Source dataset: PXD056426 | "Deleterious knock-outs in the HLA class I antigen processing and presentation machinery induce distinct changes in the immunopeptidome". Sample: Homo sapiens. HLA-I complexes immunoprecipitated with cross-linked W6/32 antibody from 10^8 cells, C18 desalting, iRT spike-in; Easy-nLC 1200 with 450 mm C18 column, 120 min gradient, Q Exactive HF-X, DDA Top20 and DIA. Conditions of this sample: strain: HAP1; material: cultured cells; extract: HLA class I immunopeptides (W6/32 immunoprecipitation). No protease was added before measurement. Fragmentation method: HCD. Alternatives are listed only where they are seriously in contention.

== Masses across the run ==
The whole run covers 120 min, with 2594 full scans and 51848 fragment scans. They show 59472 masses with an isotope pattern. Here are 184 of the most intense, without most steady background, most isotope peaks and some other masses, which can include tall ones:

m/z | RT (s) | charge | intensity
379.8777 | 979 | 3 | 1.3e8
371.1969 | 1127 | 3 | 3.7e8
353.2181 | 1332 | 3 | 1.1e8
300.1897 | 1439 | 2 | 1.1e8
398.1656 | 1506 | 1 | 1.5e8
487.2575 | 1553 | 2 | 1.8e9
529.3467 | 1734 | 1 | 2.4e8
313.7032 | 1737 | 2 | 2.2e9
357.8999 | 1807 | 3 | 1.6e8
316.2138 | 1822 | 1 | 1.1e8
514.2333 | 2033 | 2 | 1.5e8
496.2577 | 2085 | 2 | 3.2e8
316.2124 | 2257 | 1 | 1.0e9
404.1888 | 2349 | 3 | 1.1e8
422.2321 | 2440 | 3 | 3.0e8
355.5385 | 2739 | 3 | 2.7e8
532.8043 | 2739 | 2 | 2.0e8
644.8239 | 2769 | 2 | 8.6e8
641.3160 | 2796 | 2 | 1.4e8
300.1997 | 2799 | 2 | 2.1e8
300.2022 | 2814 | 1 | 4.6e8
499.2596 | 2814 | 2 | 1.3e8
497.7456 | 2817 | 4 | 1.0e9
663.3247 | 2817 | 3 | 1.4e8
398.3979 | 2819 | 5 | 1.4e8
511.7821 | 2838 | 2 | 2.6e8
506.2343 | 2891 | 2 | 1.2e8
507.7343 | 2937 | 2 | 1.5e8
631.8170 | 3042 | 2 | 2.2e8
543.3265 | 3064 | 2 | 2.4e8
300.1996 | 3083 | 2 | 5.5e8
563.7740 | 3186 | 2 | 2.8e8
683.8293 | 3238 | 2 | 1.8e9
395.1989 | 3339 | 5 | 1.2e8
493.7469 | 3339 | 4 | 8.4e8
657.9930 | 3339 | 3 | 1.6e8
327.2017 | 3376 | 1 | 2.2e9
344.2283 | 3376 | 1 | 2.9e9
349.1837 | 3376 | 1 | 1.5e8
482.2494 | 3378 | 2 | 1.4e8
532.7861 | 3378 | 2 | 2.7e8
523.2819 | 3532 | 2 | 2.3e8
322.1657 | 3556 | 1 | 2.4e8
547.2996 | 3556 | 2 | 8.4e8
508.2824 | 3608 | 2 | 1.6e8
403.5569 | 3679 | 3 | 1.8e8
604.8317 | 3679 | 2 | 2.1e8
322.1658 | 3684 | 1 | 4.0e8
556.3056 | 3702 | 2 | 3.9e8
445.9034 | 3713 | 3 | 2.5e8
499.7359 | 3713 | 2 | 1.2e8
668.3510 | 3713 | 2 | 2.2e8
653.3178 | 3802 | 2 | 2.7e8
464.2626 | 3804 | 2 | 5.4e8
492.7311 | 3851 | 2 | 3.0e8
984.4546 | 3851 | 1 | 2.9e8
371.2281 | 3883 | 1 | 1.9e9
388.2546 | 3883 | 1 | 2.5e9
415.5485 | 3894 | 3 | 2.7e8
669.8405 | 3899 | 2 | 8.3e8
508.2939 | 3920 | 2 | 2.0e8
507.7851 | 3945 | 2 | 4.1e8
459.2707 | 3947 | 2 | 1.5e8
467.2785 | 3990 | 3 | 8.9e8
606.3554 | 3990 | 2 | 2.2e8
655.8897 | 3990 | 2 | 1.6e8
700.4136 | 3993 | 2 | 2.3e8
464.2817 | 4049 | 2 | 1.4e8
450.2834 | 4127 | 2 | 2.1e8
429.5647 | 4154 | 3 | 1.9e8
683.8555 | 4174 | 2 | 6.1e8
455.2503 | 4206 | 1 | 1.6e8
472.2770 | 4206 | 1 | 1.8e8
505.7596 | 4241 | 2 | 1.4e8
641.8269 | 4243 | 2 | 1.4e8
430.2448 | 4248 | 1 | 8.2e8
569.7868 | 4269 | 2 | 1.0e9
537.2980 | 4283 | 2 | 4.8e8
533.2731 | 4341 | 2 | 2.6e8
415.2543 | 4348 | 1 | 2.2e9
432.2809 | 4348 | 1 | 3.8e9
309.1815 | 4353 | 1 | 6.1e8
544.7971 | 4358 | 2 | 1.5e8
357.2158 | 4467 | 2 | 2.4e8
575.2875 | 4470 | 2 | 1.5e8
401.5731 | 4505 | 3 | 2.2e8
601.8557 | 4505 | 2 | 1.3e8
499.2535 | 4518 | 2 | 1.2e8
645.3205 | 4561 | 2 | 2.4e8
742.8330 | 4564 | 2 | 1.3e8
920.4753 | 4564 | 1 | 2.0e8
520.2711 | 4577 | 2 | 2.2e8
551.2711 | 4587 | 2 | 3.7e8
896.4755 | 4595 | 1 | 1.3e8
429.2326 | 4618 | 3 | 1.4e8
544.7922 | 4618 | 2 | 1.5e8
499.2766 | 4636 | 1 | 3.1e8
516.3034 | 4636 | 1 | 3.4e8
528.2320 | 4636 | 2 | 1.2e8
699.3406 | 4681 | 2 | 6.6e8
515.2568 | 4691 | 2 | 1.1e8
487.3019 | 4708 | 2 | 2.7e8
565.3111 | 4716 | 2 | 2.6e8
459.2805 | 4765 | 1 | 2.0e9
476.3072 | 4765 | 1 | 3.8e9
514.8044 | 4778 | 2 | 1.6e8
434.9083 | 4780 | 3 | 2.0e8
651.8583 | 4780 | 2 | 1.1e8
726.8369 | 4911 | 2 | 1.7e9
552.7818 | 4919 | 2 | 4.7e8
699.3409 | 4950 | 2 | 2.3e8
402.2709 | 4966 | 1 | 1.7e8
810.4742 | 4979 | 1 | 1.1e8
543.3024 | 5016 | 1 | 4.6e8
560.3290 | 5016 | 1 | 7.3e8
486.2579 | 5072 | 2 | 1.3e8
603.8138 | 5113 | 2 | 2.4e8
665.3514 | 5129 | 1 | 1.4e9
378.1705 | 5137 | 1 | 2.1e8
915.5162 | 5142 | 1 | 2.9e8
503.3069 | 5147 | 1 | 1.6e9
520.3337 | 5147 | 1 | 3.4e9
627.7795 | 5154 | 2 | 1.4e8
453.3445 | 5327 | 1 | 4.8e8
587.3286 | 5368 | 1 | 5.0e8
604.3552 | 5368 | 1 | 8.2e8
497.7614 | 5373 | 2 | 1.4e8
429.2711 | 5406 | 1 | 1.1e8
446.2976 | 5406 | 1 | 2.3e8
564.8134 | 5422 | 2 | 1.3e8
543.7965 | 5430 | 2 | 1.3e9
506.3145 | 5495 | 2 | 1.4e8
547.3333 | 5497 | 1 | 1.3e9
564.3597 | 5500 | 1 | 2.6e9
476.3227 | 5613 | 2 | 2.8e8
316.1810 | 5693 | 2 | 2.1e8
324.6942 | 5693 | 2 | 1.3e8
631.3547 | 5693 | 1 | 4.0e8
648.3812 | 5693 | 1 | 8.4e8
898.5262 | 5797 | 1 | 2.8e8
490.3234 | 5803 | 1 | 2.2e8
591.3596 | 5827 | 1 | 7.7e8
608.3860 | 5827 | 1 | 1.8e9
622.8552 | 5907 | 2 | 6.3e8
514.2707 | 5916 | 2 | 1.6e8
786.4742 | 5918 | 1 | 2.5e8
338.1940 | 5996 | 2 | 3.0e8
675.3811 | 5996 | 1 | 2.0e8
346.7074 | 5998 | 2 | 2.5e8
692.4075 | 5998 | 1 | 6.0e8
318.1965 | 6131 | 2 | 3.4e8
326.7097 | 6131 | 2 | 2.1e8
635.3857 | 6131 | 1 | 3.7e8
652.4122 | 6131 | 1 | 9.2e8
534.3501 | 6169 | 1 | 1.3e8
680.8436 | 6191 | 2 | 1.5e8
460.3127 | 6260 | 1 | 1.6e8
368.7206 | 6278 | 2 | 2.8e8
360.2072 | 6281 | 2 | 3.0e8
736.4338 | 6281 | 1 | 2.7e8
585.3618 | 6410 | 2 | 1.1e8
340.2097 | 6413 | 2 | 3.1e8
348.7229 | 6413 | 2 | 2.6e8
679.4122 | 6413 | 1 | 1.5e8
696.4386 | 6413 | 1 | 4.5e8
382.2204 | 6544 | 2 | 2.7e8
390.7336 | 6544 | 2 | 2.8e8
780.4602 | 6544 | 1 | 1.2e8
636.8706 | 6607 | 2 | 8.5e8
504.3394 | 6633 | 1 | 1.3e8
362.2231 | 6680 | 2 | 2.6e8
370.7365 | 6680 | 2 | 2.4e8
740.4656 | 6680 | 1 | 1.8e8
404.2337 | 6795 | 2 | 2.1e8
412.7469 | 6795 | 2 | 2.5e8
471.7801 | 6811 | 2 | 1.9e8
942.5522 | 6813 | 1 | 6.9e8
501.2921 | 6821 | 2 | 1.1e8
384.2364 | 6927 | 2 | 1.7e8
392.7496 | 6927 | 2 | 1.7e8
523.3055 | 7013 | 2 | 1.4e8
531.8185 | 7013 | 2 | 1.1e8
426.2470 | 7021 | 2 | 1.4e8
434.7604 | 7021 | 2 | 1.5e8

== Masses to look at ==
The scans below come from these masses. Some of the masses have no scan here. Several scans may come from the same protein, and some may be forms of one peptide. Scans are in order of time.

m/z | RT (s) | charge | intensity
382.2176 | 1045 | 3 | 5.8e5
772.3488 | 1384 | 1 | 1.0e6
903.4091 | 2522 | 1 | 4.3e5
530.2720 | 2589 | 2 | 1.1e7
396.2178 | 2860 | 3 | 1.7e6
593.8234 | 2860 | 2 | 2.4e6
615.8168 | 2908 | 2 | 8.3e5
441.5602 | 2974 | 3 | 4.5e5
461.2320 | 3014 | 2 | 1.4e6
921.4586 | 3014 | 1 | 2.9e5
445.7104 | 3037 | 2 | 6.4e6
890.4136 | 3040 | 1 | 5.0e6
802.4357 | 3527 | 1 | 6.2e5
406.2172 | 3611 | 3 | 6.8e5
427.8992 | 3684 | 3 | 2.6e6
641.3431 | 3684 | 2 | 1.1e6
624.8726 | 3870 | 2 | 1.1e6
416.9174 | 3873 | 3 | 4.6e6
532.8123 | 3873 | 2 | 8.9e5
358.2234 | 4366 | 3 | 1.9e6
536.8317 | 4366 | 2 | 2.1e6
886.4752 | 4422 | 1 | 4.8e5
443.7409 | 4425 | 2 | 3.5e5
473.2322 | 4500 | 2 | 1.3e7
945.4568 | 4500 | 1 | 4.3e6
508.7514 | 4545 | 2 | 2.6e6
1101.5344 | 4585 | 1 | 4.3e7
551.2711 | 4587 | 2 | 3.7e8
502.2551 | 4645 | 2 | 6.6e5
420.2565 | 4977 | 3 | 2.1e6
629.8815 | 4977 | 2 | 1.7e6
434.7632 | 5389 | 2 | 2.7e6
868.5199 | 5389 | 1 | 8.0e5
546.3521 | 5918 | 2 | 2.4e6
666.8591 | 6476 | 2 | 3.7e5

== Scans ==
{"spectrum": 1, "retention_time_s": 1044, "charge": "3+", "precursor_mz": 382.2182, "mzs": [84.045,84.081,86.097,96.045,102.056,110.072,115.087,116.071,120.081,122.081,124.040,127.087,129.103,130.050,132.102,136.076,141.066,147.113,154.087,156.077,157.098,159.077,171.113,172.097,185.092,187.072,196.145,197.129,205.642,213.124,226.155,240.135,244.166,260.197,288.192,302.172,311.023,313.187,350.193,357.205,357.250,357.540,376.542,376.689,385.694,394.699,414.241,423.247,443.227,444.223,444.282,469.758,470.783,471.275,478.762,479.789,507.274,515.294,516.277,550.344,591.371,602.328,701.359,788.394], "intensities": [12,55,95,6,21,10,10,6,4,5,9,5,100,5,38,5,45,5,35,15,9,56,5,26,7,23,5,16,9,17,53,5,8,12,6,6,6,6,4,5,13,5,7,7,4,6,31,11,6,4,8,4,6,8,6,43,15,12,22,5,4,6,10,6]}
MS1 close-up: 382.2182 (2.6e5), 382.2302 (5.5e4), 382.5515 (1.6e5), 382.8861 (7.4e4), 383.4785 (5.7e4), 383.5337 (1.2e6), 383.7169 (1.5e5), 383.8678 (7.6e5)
Candidate: GETREKSPKL
Estimated confidence: confident
Other possibilities: -
Protein: Nucleolar RNA helicase 2 (DDX21, Q9NR30)
Assigned peaks:
132.102	y1 +L
260.197	y2 +K
357.250	y3 +P
444.282	y4 +S
479.789	y8(2+)
187.072	b2 +GE
444.223	b4 +TR
701.359	b6 +EK
788.394	b7 +S
394.699	b7(2+)
443.227	b8(2+) +P
507.274	b9(2+) +K
470.783	y8-H2O(2+)
471.275	y8-NH3(2+)
385.694	b7-H2O(2+)
159.077	a2
376.542	precursor-NH3(3+)
313.187	KSP internal
515.294	TREK internal
84.045	imm E-H2O
84.081	imm K-NH3
86.097	imm L/I
102.056	imm E

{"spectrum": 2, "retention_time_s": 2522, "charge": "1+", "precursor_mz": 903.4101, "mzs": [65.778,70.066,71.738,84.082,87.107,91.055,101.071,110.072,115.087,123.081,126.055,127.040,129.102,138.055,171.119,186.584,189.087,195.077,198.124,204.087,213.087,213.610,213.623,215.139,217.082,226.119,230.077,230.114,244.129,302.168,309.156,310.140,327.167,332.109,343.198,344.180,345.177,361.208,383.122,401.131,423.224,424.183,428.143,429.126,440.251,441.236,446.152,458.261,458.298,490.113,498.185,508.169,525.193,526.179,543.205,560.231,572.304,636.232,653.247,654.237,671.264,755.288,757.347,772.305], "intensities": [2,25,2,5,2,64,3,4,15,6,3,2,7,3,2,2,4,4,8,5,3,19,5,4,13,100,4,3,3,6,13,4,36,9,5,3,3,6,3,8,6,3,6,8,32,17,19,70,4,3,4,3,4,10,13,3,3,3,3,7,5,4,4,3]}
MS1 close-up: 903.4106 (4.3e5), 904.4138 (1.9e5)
Candidate: SEDNPQTL
Estimated confidence: confident
Other possibilities: -
Protein: Nucleolar RNA helicase 2 (DDX21, Q9NR30) (or a close relative)
Assigned peaks:
361.208	y3 +QTL
458.261	y4 +P
572.304	y5 +N
217.082	b2 +SE
332.109	b3 +D
446.152	b4 +N
543.205	b5 +P
671.264	b6 +Q
772.305	b7 +T
215.139	y2-H2O
343.198	y3-H2O
440.251	y4-H2O
441.236	y4-NH3
428.143	b4-H2O
429.126	b4-NH3
525.193	b5-H2O
526.179	b5-NH3
653.247	b6-H2O
654.237	b6-NH3
755.288	b7-NH3
189.087	a2
309.156	PQT-H2O internal
327.167	PQT internal
70.066	imm P
101.071	imm Q

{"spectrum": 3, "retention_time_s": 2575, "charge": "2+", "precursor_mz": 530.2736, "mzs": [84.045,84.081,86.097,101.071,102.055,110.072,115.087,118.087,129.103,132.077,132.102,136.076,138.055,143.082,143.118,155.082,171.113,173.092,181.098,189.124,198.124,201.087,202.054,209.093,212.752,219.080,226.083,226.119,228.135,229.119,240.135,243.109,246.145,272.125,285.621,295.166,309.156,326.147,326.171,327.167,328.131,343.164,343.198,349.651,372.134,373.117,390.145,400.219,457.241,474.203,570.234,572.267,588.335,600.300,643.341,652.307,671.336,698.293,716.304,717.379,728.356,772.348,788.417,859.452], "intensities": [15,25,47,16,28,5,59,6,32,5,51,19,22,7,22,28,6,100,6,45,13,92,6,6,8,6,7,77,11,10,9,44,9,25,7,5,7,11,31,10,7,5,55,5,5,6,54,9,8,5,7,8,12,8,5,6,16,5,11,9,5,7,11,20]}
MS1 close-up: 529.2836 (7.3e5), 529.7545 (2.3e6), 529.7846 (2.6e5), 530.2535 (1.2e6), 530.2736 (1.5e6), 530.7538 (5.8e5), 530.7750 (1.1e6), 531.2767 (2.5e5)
Candidate: AEAAEKGDVGL
Estimated confidence: confident
Other possibilities: -
Protein: DNA ligase 1 (LIG1, P18858)
Assigned peaks:
132.102	y1 +L
189.124	y2 +G
588.335	y6
717.379	y7 +E
788.417	y8 +A
859.452	y9 +A
201.087	b2 +AE
272.125	b3 +A
343.164	b4 +A
600.300	b6 +EK
772.348	b8 +GD
171.113	y2-H2O
173.092	a2
400.219	AAEK internal
84.045	imm E-H2O
84.081	imm K-NH3
86.097	imm L/I
102.055	imm E

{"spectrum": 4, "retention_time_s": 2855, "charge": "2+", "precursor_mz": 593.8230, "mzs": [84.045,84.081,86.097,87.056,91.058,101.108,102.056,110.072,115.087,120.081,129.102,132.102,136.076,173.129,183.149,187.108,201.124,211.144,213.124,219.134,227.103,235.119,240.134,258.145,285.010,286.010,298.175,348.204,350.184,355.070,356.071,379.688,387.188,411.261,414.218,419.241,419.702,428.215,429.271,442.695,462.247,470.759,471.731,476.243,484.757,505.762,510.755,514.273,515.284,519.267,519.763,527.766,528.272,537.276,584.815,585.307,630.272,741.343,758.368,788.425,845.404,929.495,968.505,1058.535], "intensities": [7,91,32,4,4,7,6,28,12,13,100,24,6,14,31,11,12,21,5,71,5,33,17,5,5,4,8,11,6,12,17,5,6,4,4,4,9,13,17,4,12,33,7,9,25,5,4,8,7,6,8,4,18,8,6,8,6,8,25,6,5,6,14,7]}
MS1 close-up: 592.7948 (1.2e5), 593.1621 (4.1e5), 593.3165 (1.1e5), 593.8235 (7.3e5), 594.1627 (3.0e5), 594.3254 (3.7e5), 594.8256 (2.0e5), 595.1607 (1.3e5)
Candidate: KEEKNEPLSL
Estimated confidence: confident
Other possibilities: -
Protein: Gem-associated protein 5 (GEMIN5, Q8TEQ6)
Assigned peaks:
132.102	y1 +L
219.134	y2 +S
429.271	y4 +PL
929.495	y8
1058.535	y9 +E
258.145	b2 +KE
387.188	b3 +E
515.284	b4 +K
758.368	b6 +NE
379.688	b6(2+)
428.215	b7(2+) +P
968.505	b8 +L
484.757	b8(2+)
528.272	b9(2+) +S
201.124	y2-H2O
411.261	y4-H2O
240.134	b2-H2O
741.343	b6-NH3
419.702	b7-NH3(2+)
476.243	b8-NH3(2+)
519.267	b9-H2O(2+)
519.763	b9-NH3(2+)
101.108	a1
584.815	precursor-H2O(2+)
585.307	precursor-NH3(2+)
298.175	PLS internal
84.045	imm E-H2O
84.081	imm K-NH3
86.097	imm L/I
87.056	imm N
102.056	imm E

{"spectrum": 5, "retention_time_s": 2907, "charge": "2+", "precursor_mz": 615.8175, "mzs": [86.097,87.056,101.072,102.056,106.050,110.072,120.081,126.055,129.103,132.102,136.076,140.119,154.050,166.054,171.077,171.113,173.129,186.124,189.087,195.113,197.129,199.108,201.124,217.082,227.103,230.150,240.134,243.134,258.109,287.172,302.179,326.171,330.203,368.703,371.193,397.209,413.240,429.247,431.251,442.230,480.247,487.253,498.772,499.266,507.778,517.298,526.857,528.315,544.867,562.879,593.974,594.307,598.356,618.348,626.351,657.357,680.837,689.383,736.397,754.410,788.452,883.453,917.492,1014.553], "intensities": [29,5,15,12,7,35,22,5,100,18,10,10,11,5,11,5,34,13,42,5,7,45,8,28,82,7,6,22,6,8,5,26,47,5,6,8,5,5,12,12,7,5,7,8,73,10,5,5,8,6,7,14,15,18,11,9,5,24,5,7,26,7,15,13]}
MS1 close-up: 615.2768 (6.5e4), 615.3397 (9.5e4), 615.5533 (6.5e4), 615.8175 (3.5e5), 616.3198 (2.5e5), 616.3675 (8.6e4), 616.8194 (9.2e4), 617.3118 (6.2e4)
Candidate: SEPEVATKQEL
Estimated confidence: confident
Other possibilities: -
Protein: DNA ligase 1 (LIG1, P18858)
Assigned peaks:
132.102	y1 +L
517.298	y4 +KQE
618.348	y5 +T
689.383	y6 +A
788.452	y7 +V
917.492	y8 +E
1014.553	y9 +P
507.778	y9(2+)
217.082	b2 +SE
243.134	y2-H2O
371.193	y3-H2O
498.772	y9-H2O(2+)
499.266	y9-NH3(2+)
189.087	a2
326.171	PEV internal
397.209	PEVA internal
429.247	ATKQ internal
487.253	TKQE internal
626.351	PEVATK internal
86.097	imm L/I
101.072	imm Q
102.056	imm E

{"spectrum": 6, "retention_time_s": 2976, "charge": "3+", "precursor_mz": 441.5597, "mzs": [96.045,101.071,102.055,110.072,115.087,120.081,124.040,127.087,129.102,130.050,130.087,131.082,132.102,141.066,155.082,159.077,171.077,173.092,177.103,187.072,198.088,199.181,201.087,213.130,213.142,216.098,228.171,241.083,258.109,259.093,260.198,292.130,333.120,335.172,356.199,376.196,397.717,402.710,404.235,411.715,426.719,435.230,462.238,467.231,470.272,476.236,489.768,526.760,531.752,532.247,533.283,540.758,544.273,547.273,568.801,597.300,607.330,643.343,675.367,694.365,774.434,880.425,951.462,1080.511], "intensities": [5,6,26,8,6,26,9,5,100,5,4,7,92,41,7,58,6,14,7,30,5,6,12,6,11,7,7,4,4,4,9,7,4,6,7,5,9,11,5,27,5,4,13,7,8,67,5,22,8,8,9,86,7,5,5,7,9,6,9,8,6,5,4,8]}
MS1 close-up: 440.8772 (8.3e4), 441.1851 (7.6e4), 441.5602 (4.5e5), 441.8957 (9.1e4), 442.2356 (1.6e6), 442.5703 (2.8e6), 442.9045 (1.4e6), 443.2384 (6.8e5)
Candidate: GEASGFVKDGDKL
Estimated confidence: confident
Other possibilities: -
Protein: Sorting nexin-18 (SNX18, Q96RF0)
Assigned peaks:
132.102	y1 +L
260.198	y2 +K
547.273	y5 +DGD
675.367	y6 +K
774.434	y7 +V
489.768	y9(2+) +GF
533.283	y10(2+) +S
568.801	y11(2+) +A
187.072	b2 +GE
258.109	b3 +A
159.077	a2
198.088	ASG-H2O internal
216.098	ASG internal
292.130	SGF internal
102.055	imm E
120.081	imm F

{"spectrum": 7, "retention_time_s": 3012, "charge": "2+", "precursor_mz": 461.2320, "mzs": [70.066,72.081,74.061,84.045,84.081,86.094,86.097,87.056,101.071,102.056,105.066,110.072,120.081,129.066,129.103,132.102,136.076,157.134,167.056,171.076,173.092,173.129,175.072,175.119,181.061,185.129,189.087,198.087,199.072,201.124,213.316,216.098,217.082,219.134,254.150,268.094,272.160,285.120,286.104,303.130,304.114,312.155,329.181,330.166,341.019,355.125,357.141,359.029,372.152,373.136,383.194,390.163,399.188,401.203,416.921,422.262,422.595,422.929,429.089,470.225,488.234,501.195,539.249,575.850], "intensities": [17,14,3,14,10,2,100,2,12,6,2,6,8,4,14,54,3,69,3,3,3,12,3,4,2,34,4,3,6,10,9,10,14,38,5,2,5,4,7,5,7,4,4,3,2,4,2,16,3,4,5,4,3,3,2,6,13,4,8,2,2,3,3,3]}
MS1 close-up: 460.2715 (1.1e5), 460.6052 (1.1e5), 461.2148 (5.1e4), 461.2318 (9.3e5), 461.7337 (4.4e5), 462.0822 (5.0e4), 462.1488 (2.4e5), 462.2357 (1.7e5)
Candidate: ALSESSQSL
Estimated confidence: probable
Other possibilities: -
Protein: Protein SERAC1 (SERAC1, Q96JX3)
Assigned peaks:
132.102	y1 +L
219.134	y2 +S
185.129	b2 +AL
272.160	b3 +S
401.203	b4 +E
488.234	b5 +S
201.124	y2-H2O
329.181	y3-H2O
330.166	y3-NH3
254.150	b3-H2O
383.194	b4-H2O
470.225	b5-H2O
157.134	a2
175.072	SS internal
189.087	SE-CO internal
198.087	SQ-H2O internal
199.072	SE-H2O internal
216.098	SQ internal
217.082	SE internal
285.120	SSQ-H2O internal
286.104	SES-H2O internal
303.130	SSQ internal
304.114	SES internal
390.163	SSQS internal
84.045	imm E-H2O
86.097	imm L/I
101.071	imm Q
102.056	imm E

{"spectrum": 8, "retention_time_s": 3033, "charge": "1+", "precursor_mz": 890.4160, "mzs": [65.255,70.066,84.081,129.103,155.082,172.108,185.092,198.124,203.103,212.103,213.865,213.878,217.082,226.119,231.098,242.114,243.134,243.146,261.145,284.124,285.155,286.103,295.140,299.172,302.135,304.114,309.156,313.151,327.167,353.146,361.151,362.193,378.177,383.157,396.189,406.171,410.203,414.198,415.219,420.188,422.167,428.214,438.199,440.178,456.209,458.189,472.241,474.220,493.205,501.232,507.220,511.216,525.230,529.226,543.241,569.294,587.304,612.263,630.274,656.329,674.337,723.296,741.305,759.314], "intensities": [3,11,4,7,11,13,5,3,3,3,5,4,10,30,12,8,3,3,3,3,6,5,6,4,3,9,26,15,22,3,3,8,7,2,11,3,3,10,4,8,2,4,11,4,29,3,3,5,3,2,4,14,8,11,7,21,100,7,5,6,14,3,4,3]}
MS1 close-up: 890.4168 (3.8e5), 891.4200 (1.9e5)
Candidate: SESPGATEL
Estimated confidence: confident
Other possibilities: -
Protein: Mis18-binding protein 1 (MIS18BP1, Q6P0N0)
Assigned peaks:
261.145	y2 +EL
362.193	y3 +T
587.304	y6 +PGA
674.337	y7 +S
217.082	b2 +SE
304.114	b3 +S
458.189	b5 +PG
529.226	b6 +A
630.274	b7 +T
759.314	b8 +E
243.134	y2-H2O
415.219	y4-H2O
472.241	y5-H2O
569.294	y6-H2O
656.329	y7-H2O
383.157	b4-H2O
440.178	b5-H2O
511.216	b6-H2O
612.263	b7-H2O
741.305	b8-H2O
501.232	a6
155.082	PG internal
185.092	SP internal
203.103	TE-CO internal
226.119	PGA internal
231.098	TE internal
242.114	SPG internal
284.124	ATE-H2O internal
302.135	ATE internal
313.151	SPGA internal
327.167	PGAT internal
456.209	PGATE internal
70.066	imm P

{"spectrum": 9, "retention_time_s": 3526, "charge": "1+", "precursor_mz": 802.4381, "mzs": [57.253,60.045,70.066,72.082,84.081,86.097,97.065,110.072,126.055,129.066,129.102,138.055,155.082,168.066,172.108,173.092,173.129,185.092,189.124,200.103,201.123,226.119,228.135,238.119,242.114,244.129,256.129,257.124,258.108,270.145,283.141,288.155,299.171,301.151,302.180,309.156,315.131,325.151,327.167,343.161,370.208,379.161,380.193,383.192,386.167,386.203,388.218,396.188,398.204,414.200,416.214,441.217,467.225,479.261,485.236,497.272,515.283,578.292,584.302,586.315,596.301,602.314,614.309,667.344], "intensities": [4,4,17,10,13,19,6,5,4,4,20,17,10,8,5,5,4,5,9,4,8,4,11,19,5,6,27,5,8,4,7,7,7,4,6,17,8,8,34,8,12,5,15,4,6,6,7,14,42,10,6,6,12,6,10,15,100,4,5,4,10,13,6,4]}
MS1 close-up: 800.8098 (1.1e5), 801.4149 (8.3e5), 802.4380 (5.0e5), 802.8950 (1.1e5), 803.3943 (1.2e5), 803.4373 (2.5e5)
Candidate: SLSPGTAAV
Estimated confidence: probable
Other possibilities: -
Protein: F-box only protein 42 (FBXO42, Q6P3S6)
Assigned peaks:
189.124	y2 +AV
515.283	y6
602.314	y7 +S
201.123	b2 +SL
288.155	b3 +S
614.309	b7
497.272	y6-H2O
584.302	y7-H2O
596.301	b7-H2O
667.344	b8-H2O
60.045	a1
173.129	a2
226.119	TAA-H2O internal
238.119	PGT-H2O internal
242.114	SPG internal
244.129	TAA internal
256.129	PGT internal
301.151	GTAA internal
327.167	PGTA internal
343.161	SPGT internal
398.204	PGTAA internal
70.066	imm P
72.082	imm V
86.097	imm L/I
Probable co-eluting peptide: GEAGVAGAGL, 1+, precursor 801.41. Ions: b3 258.108, b4 315.131, y5 388.218, b5 414.200, b6 485.236

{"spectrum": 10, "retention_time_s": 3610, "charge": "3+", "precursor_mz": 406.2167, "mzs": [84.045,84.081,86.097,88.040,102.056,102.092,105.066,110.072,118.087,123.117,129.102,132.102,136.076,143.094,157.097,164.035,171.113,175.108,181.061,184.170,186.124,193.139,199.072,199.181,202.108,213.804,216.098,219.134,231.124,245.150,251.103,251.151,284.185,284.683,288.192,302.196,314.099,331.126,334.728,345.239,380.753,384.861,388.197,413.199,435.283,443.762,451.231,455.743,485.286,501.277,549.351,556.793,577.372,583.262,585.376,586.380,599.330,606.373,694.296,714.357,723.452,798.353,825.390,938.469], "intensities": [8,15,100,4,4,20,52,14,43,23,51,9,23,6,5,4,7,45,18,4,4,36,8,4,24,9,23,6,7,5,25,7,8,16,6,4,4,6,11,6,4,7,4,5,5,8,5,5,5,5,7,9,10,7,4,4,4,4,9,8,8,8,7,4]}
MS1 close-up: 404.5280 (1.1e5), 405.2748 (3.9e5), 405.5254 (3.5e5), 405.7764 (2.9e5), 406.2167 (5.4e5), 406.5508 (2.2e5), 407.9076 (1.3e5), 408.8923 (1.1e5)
Candidate: SQDYGKHLLGV
Estimated confidence: confident
Other possibilities: -
Protein: Spectrin beta chain, non-erythrocytic 1 (SPTBN1, Q01082)
Assigned peaks:
118.087	y1 +V
175.108	y2 +G
288.192	y3 +L
723.452	y7
443.762	y8(2+) +Y
501.277	y9(2+) +D
216.098	b2 +SQ
331.126	b3 +D
157.097	y2-H2O
556.793	y10-NH3(2+)
199.072	b2-NH3
314.099	b3-NH3
798.353	b7-H2O
84.045	imm Q-NH3
84.081	imm K-NH3
86.097	imm L/I
88.040	imm D
110.072	imm H
136.076	imm Y

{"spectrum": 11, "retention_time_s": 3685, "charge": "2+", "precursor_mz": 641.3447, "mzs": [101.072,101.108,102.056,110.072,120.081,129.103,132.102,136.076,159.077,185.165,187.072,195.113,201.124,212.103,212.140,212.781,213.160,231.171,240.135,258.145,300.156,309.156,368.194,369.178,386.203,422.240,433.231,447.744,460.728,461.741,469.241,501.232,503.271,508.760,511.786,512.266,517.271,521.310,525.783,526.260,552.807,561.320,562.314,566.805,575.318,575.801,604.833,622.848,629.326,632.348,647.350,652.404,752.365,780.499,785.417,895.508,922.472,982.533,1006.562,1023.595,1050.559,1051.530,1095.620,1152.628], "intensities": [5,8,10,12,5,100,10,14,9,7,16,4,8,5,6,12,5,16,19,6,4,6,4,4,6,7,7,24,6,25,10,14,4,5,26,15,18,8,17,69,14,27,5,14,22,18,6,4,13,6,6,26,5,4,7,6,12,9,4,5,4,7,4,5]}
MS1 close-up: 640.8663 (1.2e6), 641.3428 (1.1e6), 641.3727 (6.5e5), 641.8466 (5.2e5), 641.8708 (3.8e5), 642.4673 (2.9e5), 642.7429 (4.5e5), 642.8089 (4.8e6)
Candidate: GEISLREHEVL
Estimated confidence: confident
Other possibilities: -
Protein: Sorting nexin-18 (SNX18, Q96RF0)
Assigned peaks:
132.102	y1 +L
231.171	y2 +V
895.508	y7
982.533	y8 +S
1095.620	y9 +I
187.072	b2 +GE
300.156	b3 +I
785.417	b7
922.472	b8 +H
461.741	b8(2+)
526.260	b9(2+) +E
575.801	b10(2+) +V
213.160	y2-H2O
369.178	b4-H2O
159.077	a2
102.056	imm E
110.072	imm H
Probable co-eluting peptide: KEQDKPPNLVL, 2+, precursor 640.87. Ions: b2 258.145, b3 386.203, b4 501.232, b5 629.326, y6 652.404, y7 780.499, b9 1050.559, y10 1152.628

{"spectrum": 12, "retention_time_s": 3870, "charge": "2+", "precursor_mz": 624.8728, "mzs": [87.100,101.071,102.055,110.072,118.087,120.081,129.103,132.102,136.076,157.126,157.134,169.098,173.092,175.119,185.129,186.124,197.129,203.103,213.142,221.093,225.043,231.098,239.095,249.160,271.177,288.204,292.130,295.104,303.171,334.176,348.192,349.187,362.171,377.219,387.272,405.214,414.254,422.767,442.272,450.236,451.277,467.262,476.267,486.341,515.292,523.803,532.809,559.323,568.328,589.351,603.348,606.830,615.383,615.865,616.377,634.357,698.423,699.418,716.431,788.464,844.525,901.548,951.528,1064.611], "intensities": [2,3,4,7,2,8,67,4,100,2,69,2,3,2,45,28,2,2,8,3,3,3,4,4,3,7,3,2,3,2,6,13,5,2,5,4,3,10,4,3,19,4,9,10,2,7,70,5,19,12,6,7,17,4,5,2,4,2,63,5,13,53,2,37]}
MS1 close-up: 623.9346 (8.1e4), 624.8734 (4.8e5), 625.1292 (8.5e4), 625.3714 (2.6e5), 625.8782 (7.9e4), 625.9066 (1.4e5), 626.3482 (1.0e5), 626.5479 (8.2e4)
Candidate: ALYGKTEVVRL
Estimated confidence: confident
Other possibilities: -
Protein: Caskin-2 (CASKIN2, Q8WXE0)
Assigned peaks:
132.102	y1 +L
288.204	y2 +R
387.272	y3 +V
486.341	y4 +V
615.383	y5 +E
716.431	y6 +T
844.525	y7 +K
422.767	y7(2+)
901.548	y8 +G
451.277	y8(2+)
1064.611	y9 +Y
532.809	y9(2+)
589.351	y10(2+) +L
185.129	b2 +AL
348.192	b3 +Y
405.214	b4 +G
634.357	b6 +KT
559.323	b10(2+)
271.177	y2-NH3
698.423	y6-H2O
414.254	y7-NH3(2+)
442.272	y8-H2O(2+)
523.803	y9-H2O(2+)
157.134	a2
377.219	a4
615.865	precursor-H2O(2+)
186.124	GK internal
203.103	TE-CO internal
221.093	YG internal
231.098	TE internal
334.176	LYG internal
349.187	YGK internal
450.236	YGKT internal
102.055	imm E
136.076	imm Y

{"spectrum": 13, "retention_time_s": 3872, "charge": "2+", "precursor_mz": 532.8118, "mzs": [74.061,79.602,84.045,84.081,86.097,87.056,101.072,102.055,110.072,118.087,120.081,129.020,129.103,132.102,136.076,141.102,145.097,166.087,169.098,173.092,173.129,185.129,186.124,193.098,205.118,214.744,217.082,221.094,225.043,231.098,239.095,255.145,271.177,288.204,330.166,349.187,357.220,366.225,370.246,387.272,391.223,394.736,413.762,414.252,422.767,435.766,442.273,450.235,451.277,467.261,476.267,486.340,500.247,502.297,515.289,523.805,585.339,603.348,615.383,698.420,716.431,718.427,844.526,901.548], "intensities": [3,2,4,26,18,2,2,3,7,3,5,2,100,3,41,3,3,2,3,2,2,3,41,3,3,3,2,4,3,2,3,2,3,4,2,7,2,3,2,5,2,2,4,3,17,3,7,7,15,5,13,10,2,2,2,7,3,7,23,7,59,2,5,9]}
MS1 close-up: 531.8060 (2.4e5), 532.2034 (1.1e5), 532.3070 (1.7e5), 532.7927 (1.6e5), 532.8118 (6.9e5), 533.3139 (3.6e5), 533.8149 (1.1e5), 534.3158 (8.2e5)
Against scan 12, the neutral mass is about 184.12 Da lighter. Recurring here: that scan's y3, y4, y5, y6, y7, y7(2+), y8 and y8(2+). Shifted by that mass, divided by the ion's charge: that scan's b4 to 221.094 (b2 here), b6 to 450.235 (b4 here), b10(2+) to 467.261 (b8(2+) here).
Candidate: YGKTEVVRL
Estimated confidence: confident
Other possibilities: -
Protein: Caskin-2 (CASKIN2, Q8WXE0)
Assigned peaks:
132.102	y1 +L
288.204	y2 +R
387.272	y3 +V
486.340	y4 +V
615.383	y5 +E
716.431	y6 +T
844.526	y7 +K
422.767	y7(2+)
901.548	y8 +G
451.277	y8(2+)
221.094	b2 +YG
349.187	b3 +K
450.235	b4 +T
467.261	b8(2+)
271.177	y2-NH3
370.246	y3-NH3
698.420	y6-H2O
413.762	y7-H2O(2+)
414.252	y7-NH3(2+)
442.273	y8-H2O(2+)
193.098	a2
523.805	precursor-H2O(2+)
186.124	GK internal
231.098	TE internal
330.166	TEV internal
74.061	imm T
84.045	imm E-H2O
84.081	imm K-NH3
86.097	imm L/I
102.055	imm E
136.076	imm Y

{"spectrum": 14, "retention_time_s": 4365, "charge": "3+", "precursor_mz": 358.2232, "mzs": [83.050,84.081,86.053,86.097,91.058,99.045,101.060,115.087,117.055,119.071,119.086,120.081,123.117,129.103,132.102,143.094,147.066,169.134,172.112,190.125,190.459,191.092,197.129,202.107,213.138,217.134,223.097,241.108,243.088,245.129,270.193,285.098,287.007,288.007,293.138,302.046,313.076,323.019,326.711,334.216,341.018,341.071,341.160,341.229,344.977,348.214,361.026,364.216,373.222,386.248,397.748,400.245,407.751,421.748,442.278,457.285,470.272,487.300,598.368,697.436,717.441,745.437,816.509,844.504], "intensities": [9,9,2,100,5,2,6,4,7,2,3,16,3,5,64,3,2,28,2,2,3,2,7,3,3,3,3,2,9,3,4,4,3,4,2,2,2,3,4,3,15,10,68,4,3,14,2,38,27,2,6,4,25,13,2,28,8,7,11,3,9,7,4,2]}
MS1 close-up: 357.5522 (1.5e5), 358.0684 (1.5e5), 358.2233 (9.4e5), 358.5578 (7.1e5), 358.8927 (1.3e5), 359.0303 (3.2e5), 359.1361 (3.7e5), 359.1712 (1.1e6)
Candidate: RLAEKFPVI
Estimated confidence: confident
Other possibilities: -
Protein: Sorting nexin-18 (SNX18, Q96RF0)
Assigned peaks:
132.102	y1 +I
270.193	b2 +RL
341.229	b3 +A
470.272	b4 +E
598.368	b5 +K
745.437	b6 +F
373.222	b6(2+)
421.748	b7(2+) +P
457.285	y4-H2O
364.216	b6-H2O(2+)
442.278	a4
717.441	a6
169.134	PV-CO internal
197.129	PV internal
217.134	FP-CO internal
245.129	FP internal
84.081	imm K-NH3
86.097	imm L/I
120.081	imm F

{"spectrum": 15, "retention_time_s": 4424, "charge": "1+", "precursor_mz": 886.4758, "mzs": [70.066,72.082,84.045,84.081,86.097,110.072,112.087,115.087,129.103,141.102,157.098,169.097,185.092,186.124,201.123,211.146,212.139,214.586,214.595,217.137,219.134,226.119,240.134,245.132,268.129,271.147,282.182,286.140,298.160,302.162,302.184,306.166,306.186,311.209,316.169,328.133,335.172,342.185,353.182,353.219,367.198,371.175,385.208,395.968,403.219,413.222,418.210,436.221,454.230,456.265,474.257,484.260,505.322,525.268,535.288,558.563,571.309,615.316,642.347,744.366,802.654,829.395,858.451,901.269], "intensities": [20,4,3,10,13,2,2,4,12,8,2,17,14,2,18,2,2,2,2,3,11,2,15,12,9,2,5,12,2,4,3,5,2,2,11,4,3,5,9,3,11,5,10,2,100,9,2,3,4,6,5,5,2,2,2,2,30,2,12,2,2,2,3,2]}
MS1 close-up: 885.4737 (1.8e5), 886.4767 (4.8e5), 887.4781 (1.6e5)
Candidate: LMAPAPSTV
Estimated confidence: confident
Other possibilities: -
Protein: Krueppel-like factor 10 (KLF10, Q13118)
Assigned peaks:
219.134	y2 +TV
306.166	y3 +S
403.219	y4 +P
474.257	y5 +A
571.309	y6 +P
642.347	y7 +A
245.132	b2 +LM
316.169	b3 +A
413.222	b4 +P
484.260	b5 +A
201.123	y2-H2O
385.208	y4-H2O
217.137	a2
456.265	a5
141.102	AP-CO internal
157.098	PS-CO internal
169.097	AP internal
185.092	PS internal
240.134	APA internal
268.129	PST-H2O internal
286.140	PST internal
353.182	PAPS internal
371.175	MAPA internal
454.230	PAPST internal
70.066	imm P
72.082	imm V
86.097	imm L/I

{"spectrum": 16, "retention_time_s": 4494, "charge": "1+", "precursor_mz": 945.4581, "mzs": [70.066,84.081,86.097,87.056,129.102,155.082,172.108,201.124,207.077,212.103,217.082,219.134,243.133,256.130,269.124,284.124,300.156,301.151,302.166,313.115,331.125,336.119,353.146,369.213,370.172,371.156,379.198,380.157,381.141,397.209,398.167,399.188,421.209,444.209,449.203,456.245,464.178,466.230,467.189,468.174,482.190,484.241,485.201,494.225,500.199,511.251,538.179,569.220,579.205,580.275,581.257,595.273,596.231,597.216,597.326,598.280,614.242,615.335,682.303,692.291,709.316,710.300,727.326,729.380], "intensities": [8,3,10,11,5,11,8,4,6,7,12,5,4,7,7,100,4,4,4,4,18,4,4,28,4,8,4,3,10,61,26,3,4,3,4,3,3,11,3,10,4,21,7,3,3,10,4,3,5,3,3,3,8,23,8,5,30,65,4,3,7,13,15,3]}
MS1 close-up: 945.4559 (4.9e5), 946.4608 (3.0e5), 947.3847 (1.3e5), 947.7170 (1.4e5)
Candidate: SENPGEISL
Estimated confidence: confident
Other possibilities: -
Protein: Sorting nexin-18 (SNX18, Q96RF0)
Assigned peaks:
219.134	y2 +SL
615.335	y6
729.380	y7 +N
217.082	b2 +SE
331.125	b3 +N
485.201	b5 +PG
614.242	b6 +E
727.326	b7 +I
201.124	y2-H2O
597.326	y6-H2O
467.189	b5-H2O
468.174	b5-NH3
596.231	b6-H2O
597.216	b6-NH3
709.316	b7-H2O
710.300	b7-NH3
269.124	NPG internal
284.124	PGE internal
300.156	GEI internal
397.209	PGEI internal
398.167	ENPG internal
484.241	PGEIS internal
70.066	imm P
86.097	imm L/I
87.056	imm N

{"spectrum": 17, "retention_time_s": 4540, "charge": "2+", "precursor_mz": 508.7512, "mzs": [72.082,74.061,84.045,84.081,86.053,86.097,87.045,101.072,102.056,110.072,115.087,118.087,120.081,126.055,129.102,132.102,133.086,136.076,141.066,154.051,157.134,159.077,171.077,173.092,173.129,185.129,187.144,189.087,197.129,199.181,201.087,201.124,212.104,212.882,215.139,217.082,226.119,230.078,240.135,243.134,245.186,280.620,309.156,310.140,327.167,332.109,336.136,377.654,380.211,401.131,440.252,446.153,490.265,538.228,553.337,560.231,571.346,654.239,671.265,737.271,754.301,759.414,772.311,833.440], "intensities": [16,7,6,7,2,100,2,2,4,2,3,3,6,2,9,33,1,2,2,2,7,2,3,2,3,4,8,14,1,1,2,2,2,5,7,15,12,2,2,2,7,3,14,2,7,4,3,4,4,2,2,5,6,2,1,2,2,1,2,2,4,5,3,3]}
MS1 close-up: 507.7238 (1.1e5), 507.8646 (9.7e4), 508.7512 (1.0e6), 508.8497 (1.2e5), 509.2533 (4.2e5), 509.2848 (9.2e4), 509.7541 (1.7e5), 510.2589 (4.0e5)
Relative to scan 2, this peptide measures about 113.09 Da heavier. Recurring here: that scan's b2, b3, b4, b6 and b7. Shifted by that mass: scan 2's y4 to 571.346 (y5 here).
Candidate: SEDNPQTLL
Estimated confidence: confident
Other possibilities: -
Protein: Nucleolar RNA helicase 2 (DDX21, Q9NR30) (or a close relative)
Assigned peaks:
132.102	y1 +L
245.186	y2 +L
571.346	y5 +PQT
217.082	b2 +SE
332.109	b3 +D
446.153	b4 +N
671.265	b6 +PQ
772.311	b7 +T
553.337	y5-H2O
654.239	b6-NH3
754.301	b7-H2O
189.087	a2
187.144	TL-CO internal
197.129	TL-H2O internal
212.104	NP internal
215.139	TL internal
226.119	PQ internal
230.078	DN internal
309.156	PQT-H2O internal
327.167	PQT internal
440.252	PQTL internal
74.061	imm T
84.045	imm E-H2O
86.097	imm L/I
101.072	imm Q
102.056	imm E

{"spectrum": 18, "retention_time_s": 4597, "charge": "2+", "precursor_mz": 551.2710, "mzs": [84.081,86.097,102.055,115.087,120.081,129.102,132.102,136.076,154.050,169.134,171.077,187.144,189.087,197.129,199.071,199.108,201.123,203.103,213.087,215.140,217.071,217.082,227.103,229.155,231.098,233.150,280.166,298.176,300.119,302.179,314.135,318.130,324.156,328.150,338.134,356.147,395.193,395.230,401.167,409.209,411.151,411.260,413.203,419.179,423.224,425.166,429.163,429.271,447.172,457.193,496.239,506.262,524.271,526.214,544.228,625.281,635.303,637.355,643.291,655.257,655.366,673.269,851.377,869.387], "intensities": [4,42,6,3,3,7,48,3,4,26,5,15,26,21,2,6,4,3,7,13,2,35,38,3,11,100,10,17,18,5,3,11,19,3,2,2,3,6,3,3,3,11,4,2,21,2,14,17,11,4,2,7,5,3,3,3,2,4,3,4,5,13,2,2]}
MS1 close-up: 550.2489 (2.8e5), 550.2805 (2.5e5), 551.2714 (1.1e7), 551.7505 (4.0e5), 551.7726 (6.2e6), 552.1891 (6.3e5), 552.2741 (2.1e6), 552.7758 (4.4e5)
Candidate: SETEPEPVTL
Estimated confidence: confident
Other possibilities: -
Protein: Homocysteine-responsive endoplasmic reticulum-resident ubiquitin-like domain member 1 protein (HERPUD1, Q15011)
Assigned peaks:
132.102	y1 +L
233.150	y2 +T
429.271	y4 +PV
655.366	y6 +PE
217.082	b2 +SE
318.130	b3 +T
447.172	b4 +E
544.228	b5 +P
673.269	b6 +E
869.387	b8 +PV
215.140	y2-H2O
411.260	y4-H2O
637.355	y6-H2O
199.071	b2-H2O
300.119	b3-H2O
429.163	b4-H2O
526.214	b5-H2O
655.257	b6-H2O
851.377	b8-H2O
189.087	a2
419.179	a4
169.134	PV-CO internal
197.129	PV internal
199.108	EP-CO internal
201.123	VT internal
203.103	ET-CO internal
213.087	ET-H2O internal
227.103	EP internal
231.098	ET internal
280.166	PVT-H2O internal
298.176	PVT internal
324.156	PEP internal
328.150	TEP internal
338.134	EPE-H2O internal
356.147	EPE internal
423.224	PEPV internal
457.193	ETEP internal
524.271	PEPVT internal
86.097	imm L/I
102.055	imm E

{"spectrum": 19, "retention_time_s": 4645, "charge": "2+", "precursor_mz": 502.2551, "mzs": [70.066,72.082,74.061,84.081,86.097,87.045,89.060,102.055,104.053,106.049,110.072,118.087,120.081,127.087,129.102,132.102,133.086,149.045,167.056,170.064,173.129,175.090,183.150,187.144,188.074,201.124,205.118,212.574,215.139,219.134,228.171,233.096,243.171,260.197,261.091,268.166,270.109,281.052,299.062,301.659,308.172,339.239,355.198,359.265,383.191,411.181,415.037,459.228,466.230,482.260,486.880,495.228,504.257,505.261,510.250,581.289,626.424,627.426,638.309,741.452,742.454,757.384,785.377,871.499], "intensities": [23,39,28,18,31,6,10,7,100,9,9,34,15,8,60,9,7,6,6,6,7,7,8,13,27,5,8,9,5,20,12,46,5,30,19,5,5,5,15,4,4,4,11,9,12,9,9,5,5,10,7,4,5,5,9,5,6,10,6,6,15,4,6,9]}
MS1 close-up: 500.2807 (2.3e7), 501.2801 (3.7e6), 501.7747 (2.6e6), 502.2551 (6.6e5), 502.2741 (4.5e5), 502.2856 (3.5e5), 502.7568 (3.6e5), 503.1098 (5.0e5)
Candidate: AMAHVAGFTV
Estimated confidence: confident
Other possibilities: -
Protein: Oxaloacetate tautomerase FAHD2B, mitochondrial (FAHD2B, Q6P2I3) (or a close relative)
Assigned peaks:
118.087	y1 +V
219.134	y2 +T
411.181	b4
510.250	b5 +V
581.289	b6 +A
638.309	b7 +G
785.377	b8 +F
201.124	y2-H2O
175.090	a2
757.384	a8
308.172	AHV internal
72.082	imm V
74.061	imm T
104.053	imm M
110.072	imm H
120.081	imm F

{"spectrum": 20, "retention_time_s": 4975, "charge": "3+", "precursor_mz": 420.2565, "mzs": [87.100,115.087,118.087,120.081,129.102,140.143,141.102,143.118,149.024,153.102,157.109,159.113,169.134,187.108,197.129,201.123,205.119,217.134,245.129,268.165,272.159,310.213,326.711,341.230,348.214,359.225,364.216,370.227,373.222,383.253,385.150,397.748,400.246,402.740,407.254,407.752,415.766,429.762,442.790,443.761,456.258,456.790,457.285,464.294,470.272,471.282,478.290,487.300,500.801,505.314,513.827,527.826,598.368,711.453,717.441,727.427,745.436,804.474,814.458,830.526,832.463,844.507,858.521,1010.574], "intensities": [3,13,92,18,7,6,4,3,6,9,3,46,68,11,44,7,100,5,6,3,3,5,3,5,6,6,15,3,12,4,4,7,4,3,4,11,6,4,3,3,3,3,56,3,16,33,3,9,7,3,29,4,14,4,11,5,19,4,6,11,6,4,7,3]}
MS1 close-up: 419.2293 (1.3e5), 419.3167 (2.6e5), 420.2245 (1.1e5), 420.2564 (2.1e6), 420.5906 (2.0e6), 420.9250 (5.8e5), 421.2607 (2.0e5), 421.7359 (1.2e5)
Compared with scan 14, the neutral mass is about 186.10 Da heavier. Shared peaks include that scan's b3, b4, b5, b6 and b6(2+).
Candidate: RLAEKFPVISV
Estimated confidence: confident
Other possibilities: -
Protein: Sorting nexin-18 (SNX18, Q96RF0)
Assigned peaks:
118.087	y1 +V
205.119	y2 +S
341.230	b3 +RLA
470.272	b4 +E
598.368	b5 +K
745.436	b6 +F
373.222	b6(2+)
471.282	b8(2+) +PV
527.826	b9(2+) +I
187.108	y2-H2O
727.427	b6-H2O
364.216	b6-H2O(2+)
717.441	a6
169.134	PV-CO internal
197.129	PV internal
201.123	IS internal
217.134	FP-CO internal
245.129	FP internal
310.213	PVI internal
457.285	FPVI internal
120.081	imm F

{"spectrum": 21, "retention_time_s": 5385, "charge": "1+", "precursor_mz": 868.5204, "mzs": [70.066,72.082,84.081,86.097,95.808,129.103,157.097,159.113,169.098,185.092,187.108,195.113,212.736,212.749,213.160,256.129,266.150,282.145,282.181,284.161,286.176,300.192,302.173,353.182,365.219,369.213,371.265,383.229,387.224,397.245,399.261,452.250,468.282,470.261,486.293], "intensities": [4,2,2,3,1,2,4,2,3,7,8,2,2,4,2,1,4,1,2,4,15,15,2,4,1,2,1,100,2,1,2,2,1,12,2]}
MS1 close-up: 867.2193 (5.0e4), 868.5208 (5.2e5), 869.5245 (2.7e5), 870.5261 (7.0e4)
Candidate: SVLVSPPAV
Estimated confidence: confident
Other possibilities: -
Protein: Krueppel-like factor 10 (KLF10, Q13118)
Assigned peaks:
286.176	y3 +PAV
383.229	y4 +P
470.261	y5 +S
187.108	b2 +SV
300.192	b3 +L
399.261	b4 +V
486.293	b5 +S
365.219	y4-H2O
452.250	y5-H2O
468.282	b5-H2O
159.113	a2
371.265	a4
157.097	SP-CO internal
169.098	PA internal
185.092	SP internal
195.113	PP internal
213.160	VL internal
266.150	PPA internal
282.145	SPP internal
284.161	VSP internal
353.182	SPPA internal
397.245	LVSP internal
70.066	imm P
72.082	imm V
86.097	imm L/I

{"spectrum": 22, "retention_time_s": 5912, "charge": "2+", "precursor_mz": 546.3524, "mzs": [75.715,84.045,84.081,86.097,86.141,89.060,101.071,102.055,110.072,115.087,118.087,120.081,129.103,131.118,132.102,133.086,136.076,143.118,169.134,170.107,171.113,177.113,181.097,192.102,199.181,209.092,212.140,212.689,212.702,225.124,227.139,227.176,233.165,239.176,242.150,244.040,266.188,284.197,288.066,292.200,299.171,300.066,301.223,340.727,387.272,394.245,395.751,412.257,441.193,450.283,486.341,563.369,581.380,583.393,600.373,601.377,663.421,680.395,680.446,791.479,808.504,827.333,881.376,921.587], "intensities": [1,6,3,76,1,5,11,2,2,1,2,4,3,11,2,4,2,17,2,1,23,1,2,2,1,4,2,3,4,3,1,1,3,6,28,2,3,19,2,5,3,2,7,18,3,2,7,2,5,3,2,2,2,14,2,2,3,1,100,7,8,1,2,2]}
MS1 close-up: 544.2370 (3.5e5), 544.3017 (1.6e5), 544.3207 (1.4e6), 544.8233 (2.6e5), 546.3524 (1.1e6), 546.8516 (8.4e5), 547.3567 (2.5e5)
Candidate: GLLQPPVRIV
Estimated confidence: confident
Other possibilities: -
Protein: Cell division cycle and apoptosis regulator protein 1 (CCAR1, Q8IX12)
Assigned peaks:
118.087	y1 +V
387.272	y3 +RI
486.341	y4 +V
583.393	y5 +P
292.200	y5(2+)
680.446	y6 +P
340.727	y6(2+)
808.504	y7 +Q
921.587	y8 +L
171.113	b2 +GL
284.197	b3 +L
412.257	b4 +Q
663.421	y6-NH3
791.479	y7-NH3
266.188	b3-H2O
394.245	b4-H2O
143.118	a2
199.181	LL-CO internal
227.176	LL internal
242.150	LQ internal
450.283	PPVR internal
563.369	PPVRI internal
84.045	imm Q-NH3
86.097	imm L/I
101.071	imm Q

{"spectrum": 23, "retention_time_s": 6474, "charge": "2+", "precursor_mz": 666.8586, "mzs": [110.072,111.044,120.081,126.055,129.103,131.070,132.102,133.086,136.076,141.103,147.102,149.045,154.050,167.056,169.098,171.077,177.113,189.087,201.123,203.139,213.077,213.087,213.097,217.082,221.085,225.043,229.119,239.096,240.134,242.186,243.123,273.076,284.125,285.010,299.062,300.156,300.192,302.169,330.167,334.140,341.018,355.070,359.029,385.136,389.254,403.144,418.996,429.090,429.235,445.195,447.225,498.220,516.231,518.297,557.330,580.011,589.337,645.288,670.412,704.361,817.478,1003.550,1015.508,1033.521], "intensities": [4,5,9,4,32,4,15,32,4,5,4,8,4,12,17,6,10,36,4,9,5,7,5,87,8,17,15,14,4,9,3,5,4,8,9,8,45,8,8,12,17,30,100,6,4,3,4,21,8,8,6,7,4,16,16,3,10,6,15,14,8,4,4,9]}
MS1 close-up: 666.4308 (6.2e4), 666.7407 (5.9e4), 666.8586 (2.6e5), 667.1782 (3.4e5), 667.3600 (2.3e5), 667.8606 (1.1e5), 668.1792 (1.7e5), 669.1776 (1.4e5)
Candidate: SELDAFLKEPAL
Estimated confidence: confident
Other possibilities: -
Protein: Proteasome activator complex subunit 1 (PSME1, Q06323)
Assigned peaks:
132.102	y1 +L
203.139	y2 +A
300.192	y3 +P
429.235	y4 +E
557.330	y5 +K
670.412	y6 +L
817.478	y7 +F
1003.550	y9 +DA
217.082	b2 +SE
330.167	b3 +L
445.195	b4 +D
516.231	b5 +A
1033.521	b9
498.220	b5-H2O
645.288	b6-H2O
1015.508	b9-H2O
189.087	a2
302.169	a3
300.156	LDA internal
334.140	DAF internal
389.254	FLK internal
447.225	LDAF internal
518.297	FLKE internal
120.081	imm F

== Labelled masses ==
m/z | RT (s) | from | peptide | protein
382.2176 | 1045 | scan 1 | GETREKSPKL | DDX21
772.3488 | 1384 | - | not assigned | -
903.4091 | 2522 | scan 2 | SEDNPQTL | DDX21 (or a close relative)
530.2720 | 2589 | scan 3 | AEAAEKGDVGL | LIG1
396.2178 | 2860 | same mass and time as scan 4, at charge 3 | KEEKNEPLSL | GEMIN5
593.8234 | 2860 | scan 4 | KEEKNEPLSL | GEMIN5
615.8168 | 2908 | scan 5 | SEPEVATKQEL | LIG1
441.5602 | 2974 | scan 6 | GEASGFVKDGDKL | SNX18
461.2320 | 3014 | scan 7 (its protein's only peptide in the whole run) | ALSESSQSL | SERAC1 (rests on one peptide)
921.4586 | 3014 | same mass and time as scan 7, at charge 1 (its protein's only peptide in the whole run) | ALSESSQSL | SERAC1 (rests on one peptide)
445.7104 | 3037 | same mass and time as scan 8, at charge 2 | SESPGATEL | MIS18BP1
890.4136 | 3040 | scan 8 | SESPGATEL | MIS18BP1
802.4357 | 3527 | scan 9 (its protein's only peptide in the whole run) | SLSPGTAAV | FBXO42 (rests on one peptide)
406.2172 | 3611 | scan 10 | SQDYGKHLLGV | SPTBN1
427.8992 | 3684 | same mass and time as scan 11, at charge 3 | GEISLREHEVL | SNX18
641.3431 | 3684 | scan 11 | GEISLREHEVL | SNX18
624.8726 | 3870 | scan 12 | ALYGKTEVVRL | CASKIN2
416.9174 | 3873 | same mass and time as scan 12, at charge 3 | ALYGKTEVVRL | CASKIN2
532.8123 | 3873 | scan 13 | YGKTEVVRL | CASKIN2
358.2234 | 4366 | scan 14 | RLAEKFPVI | SNX18
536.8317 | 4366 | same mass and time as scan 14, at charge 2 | RLAEKFPVI | SNX18
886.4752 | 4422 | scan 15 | LMAPAPSTV | KLF10
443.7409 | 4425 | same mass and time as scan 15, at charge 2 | LMAPAPSTV | KLF10
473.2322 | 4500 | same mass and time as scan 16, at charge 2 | SENPGEISL | SNX18
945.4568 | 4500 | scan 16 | SENPGEISL | SNX18
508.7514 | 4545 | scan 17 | SEDNPQTLL | DDX21 (or a close relative)
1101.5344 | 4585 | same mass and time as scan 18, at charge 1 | SETEPEPVTL | HERPUD1
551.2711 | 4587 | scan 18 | SETEPEPVTL | HERPUD1
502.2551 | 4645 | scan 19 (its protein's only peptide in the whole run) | AMAHVAGFTV | FAHD2B (or a close relative) (rests on one peptide)
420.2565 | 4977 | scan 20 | RLAEKFPVISV | SNX18
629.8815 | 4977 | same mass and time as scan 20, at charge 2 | RLAEKFPVISV | SNX18
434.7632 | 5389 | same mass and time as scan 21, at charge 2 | SVLVSPPAV | KLF10
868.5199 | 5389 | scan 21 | SVLVSPPAV | KLF10
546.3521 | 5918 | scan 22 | GLLQPPVRIV | CCAR1
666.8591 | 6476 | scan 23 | SELDAFLKEPAL | PSME1

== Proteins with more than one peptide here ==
- Scans 1, 2 and 17: 3 peptides of Nucleolar RNA helicase 2 (DDX21, Q9NR30). These scans cover residues 141-150 and 365-373 of its 783 residues. 2 of the peptides could also come from a close relative.
- Scans 3 and 5: 2 peptides of DNA ligase 1 (LIG1, P18858). These scans cover residues 201-211 and 371-381 of its 919 residues.
- Scans 6, 11, 14, 16 and 20: 5 peptides of Sorting nexin-18 (SNX18, Q96RF0). These scans cover residues 13-27, 246-258 and 322-332 of its 628 residues.
- Scans 12 and 13: 2 peptides of Caskin-2 (CASKIN2, Q8WXE0). These scans cover residues 229-239 of its 1202 residues.
- Scans 15 and 21: 2 peptides of Krueppel-like factor 10 (KLF10, Q13118). These scans cover residues 109-117 and 254-262 of its 480 residues.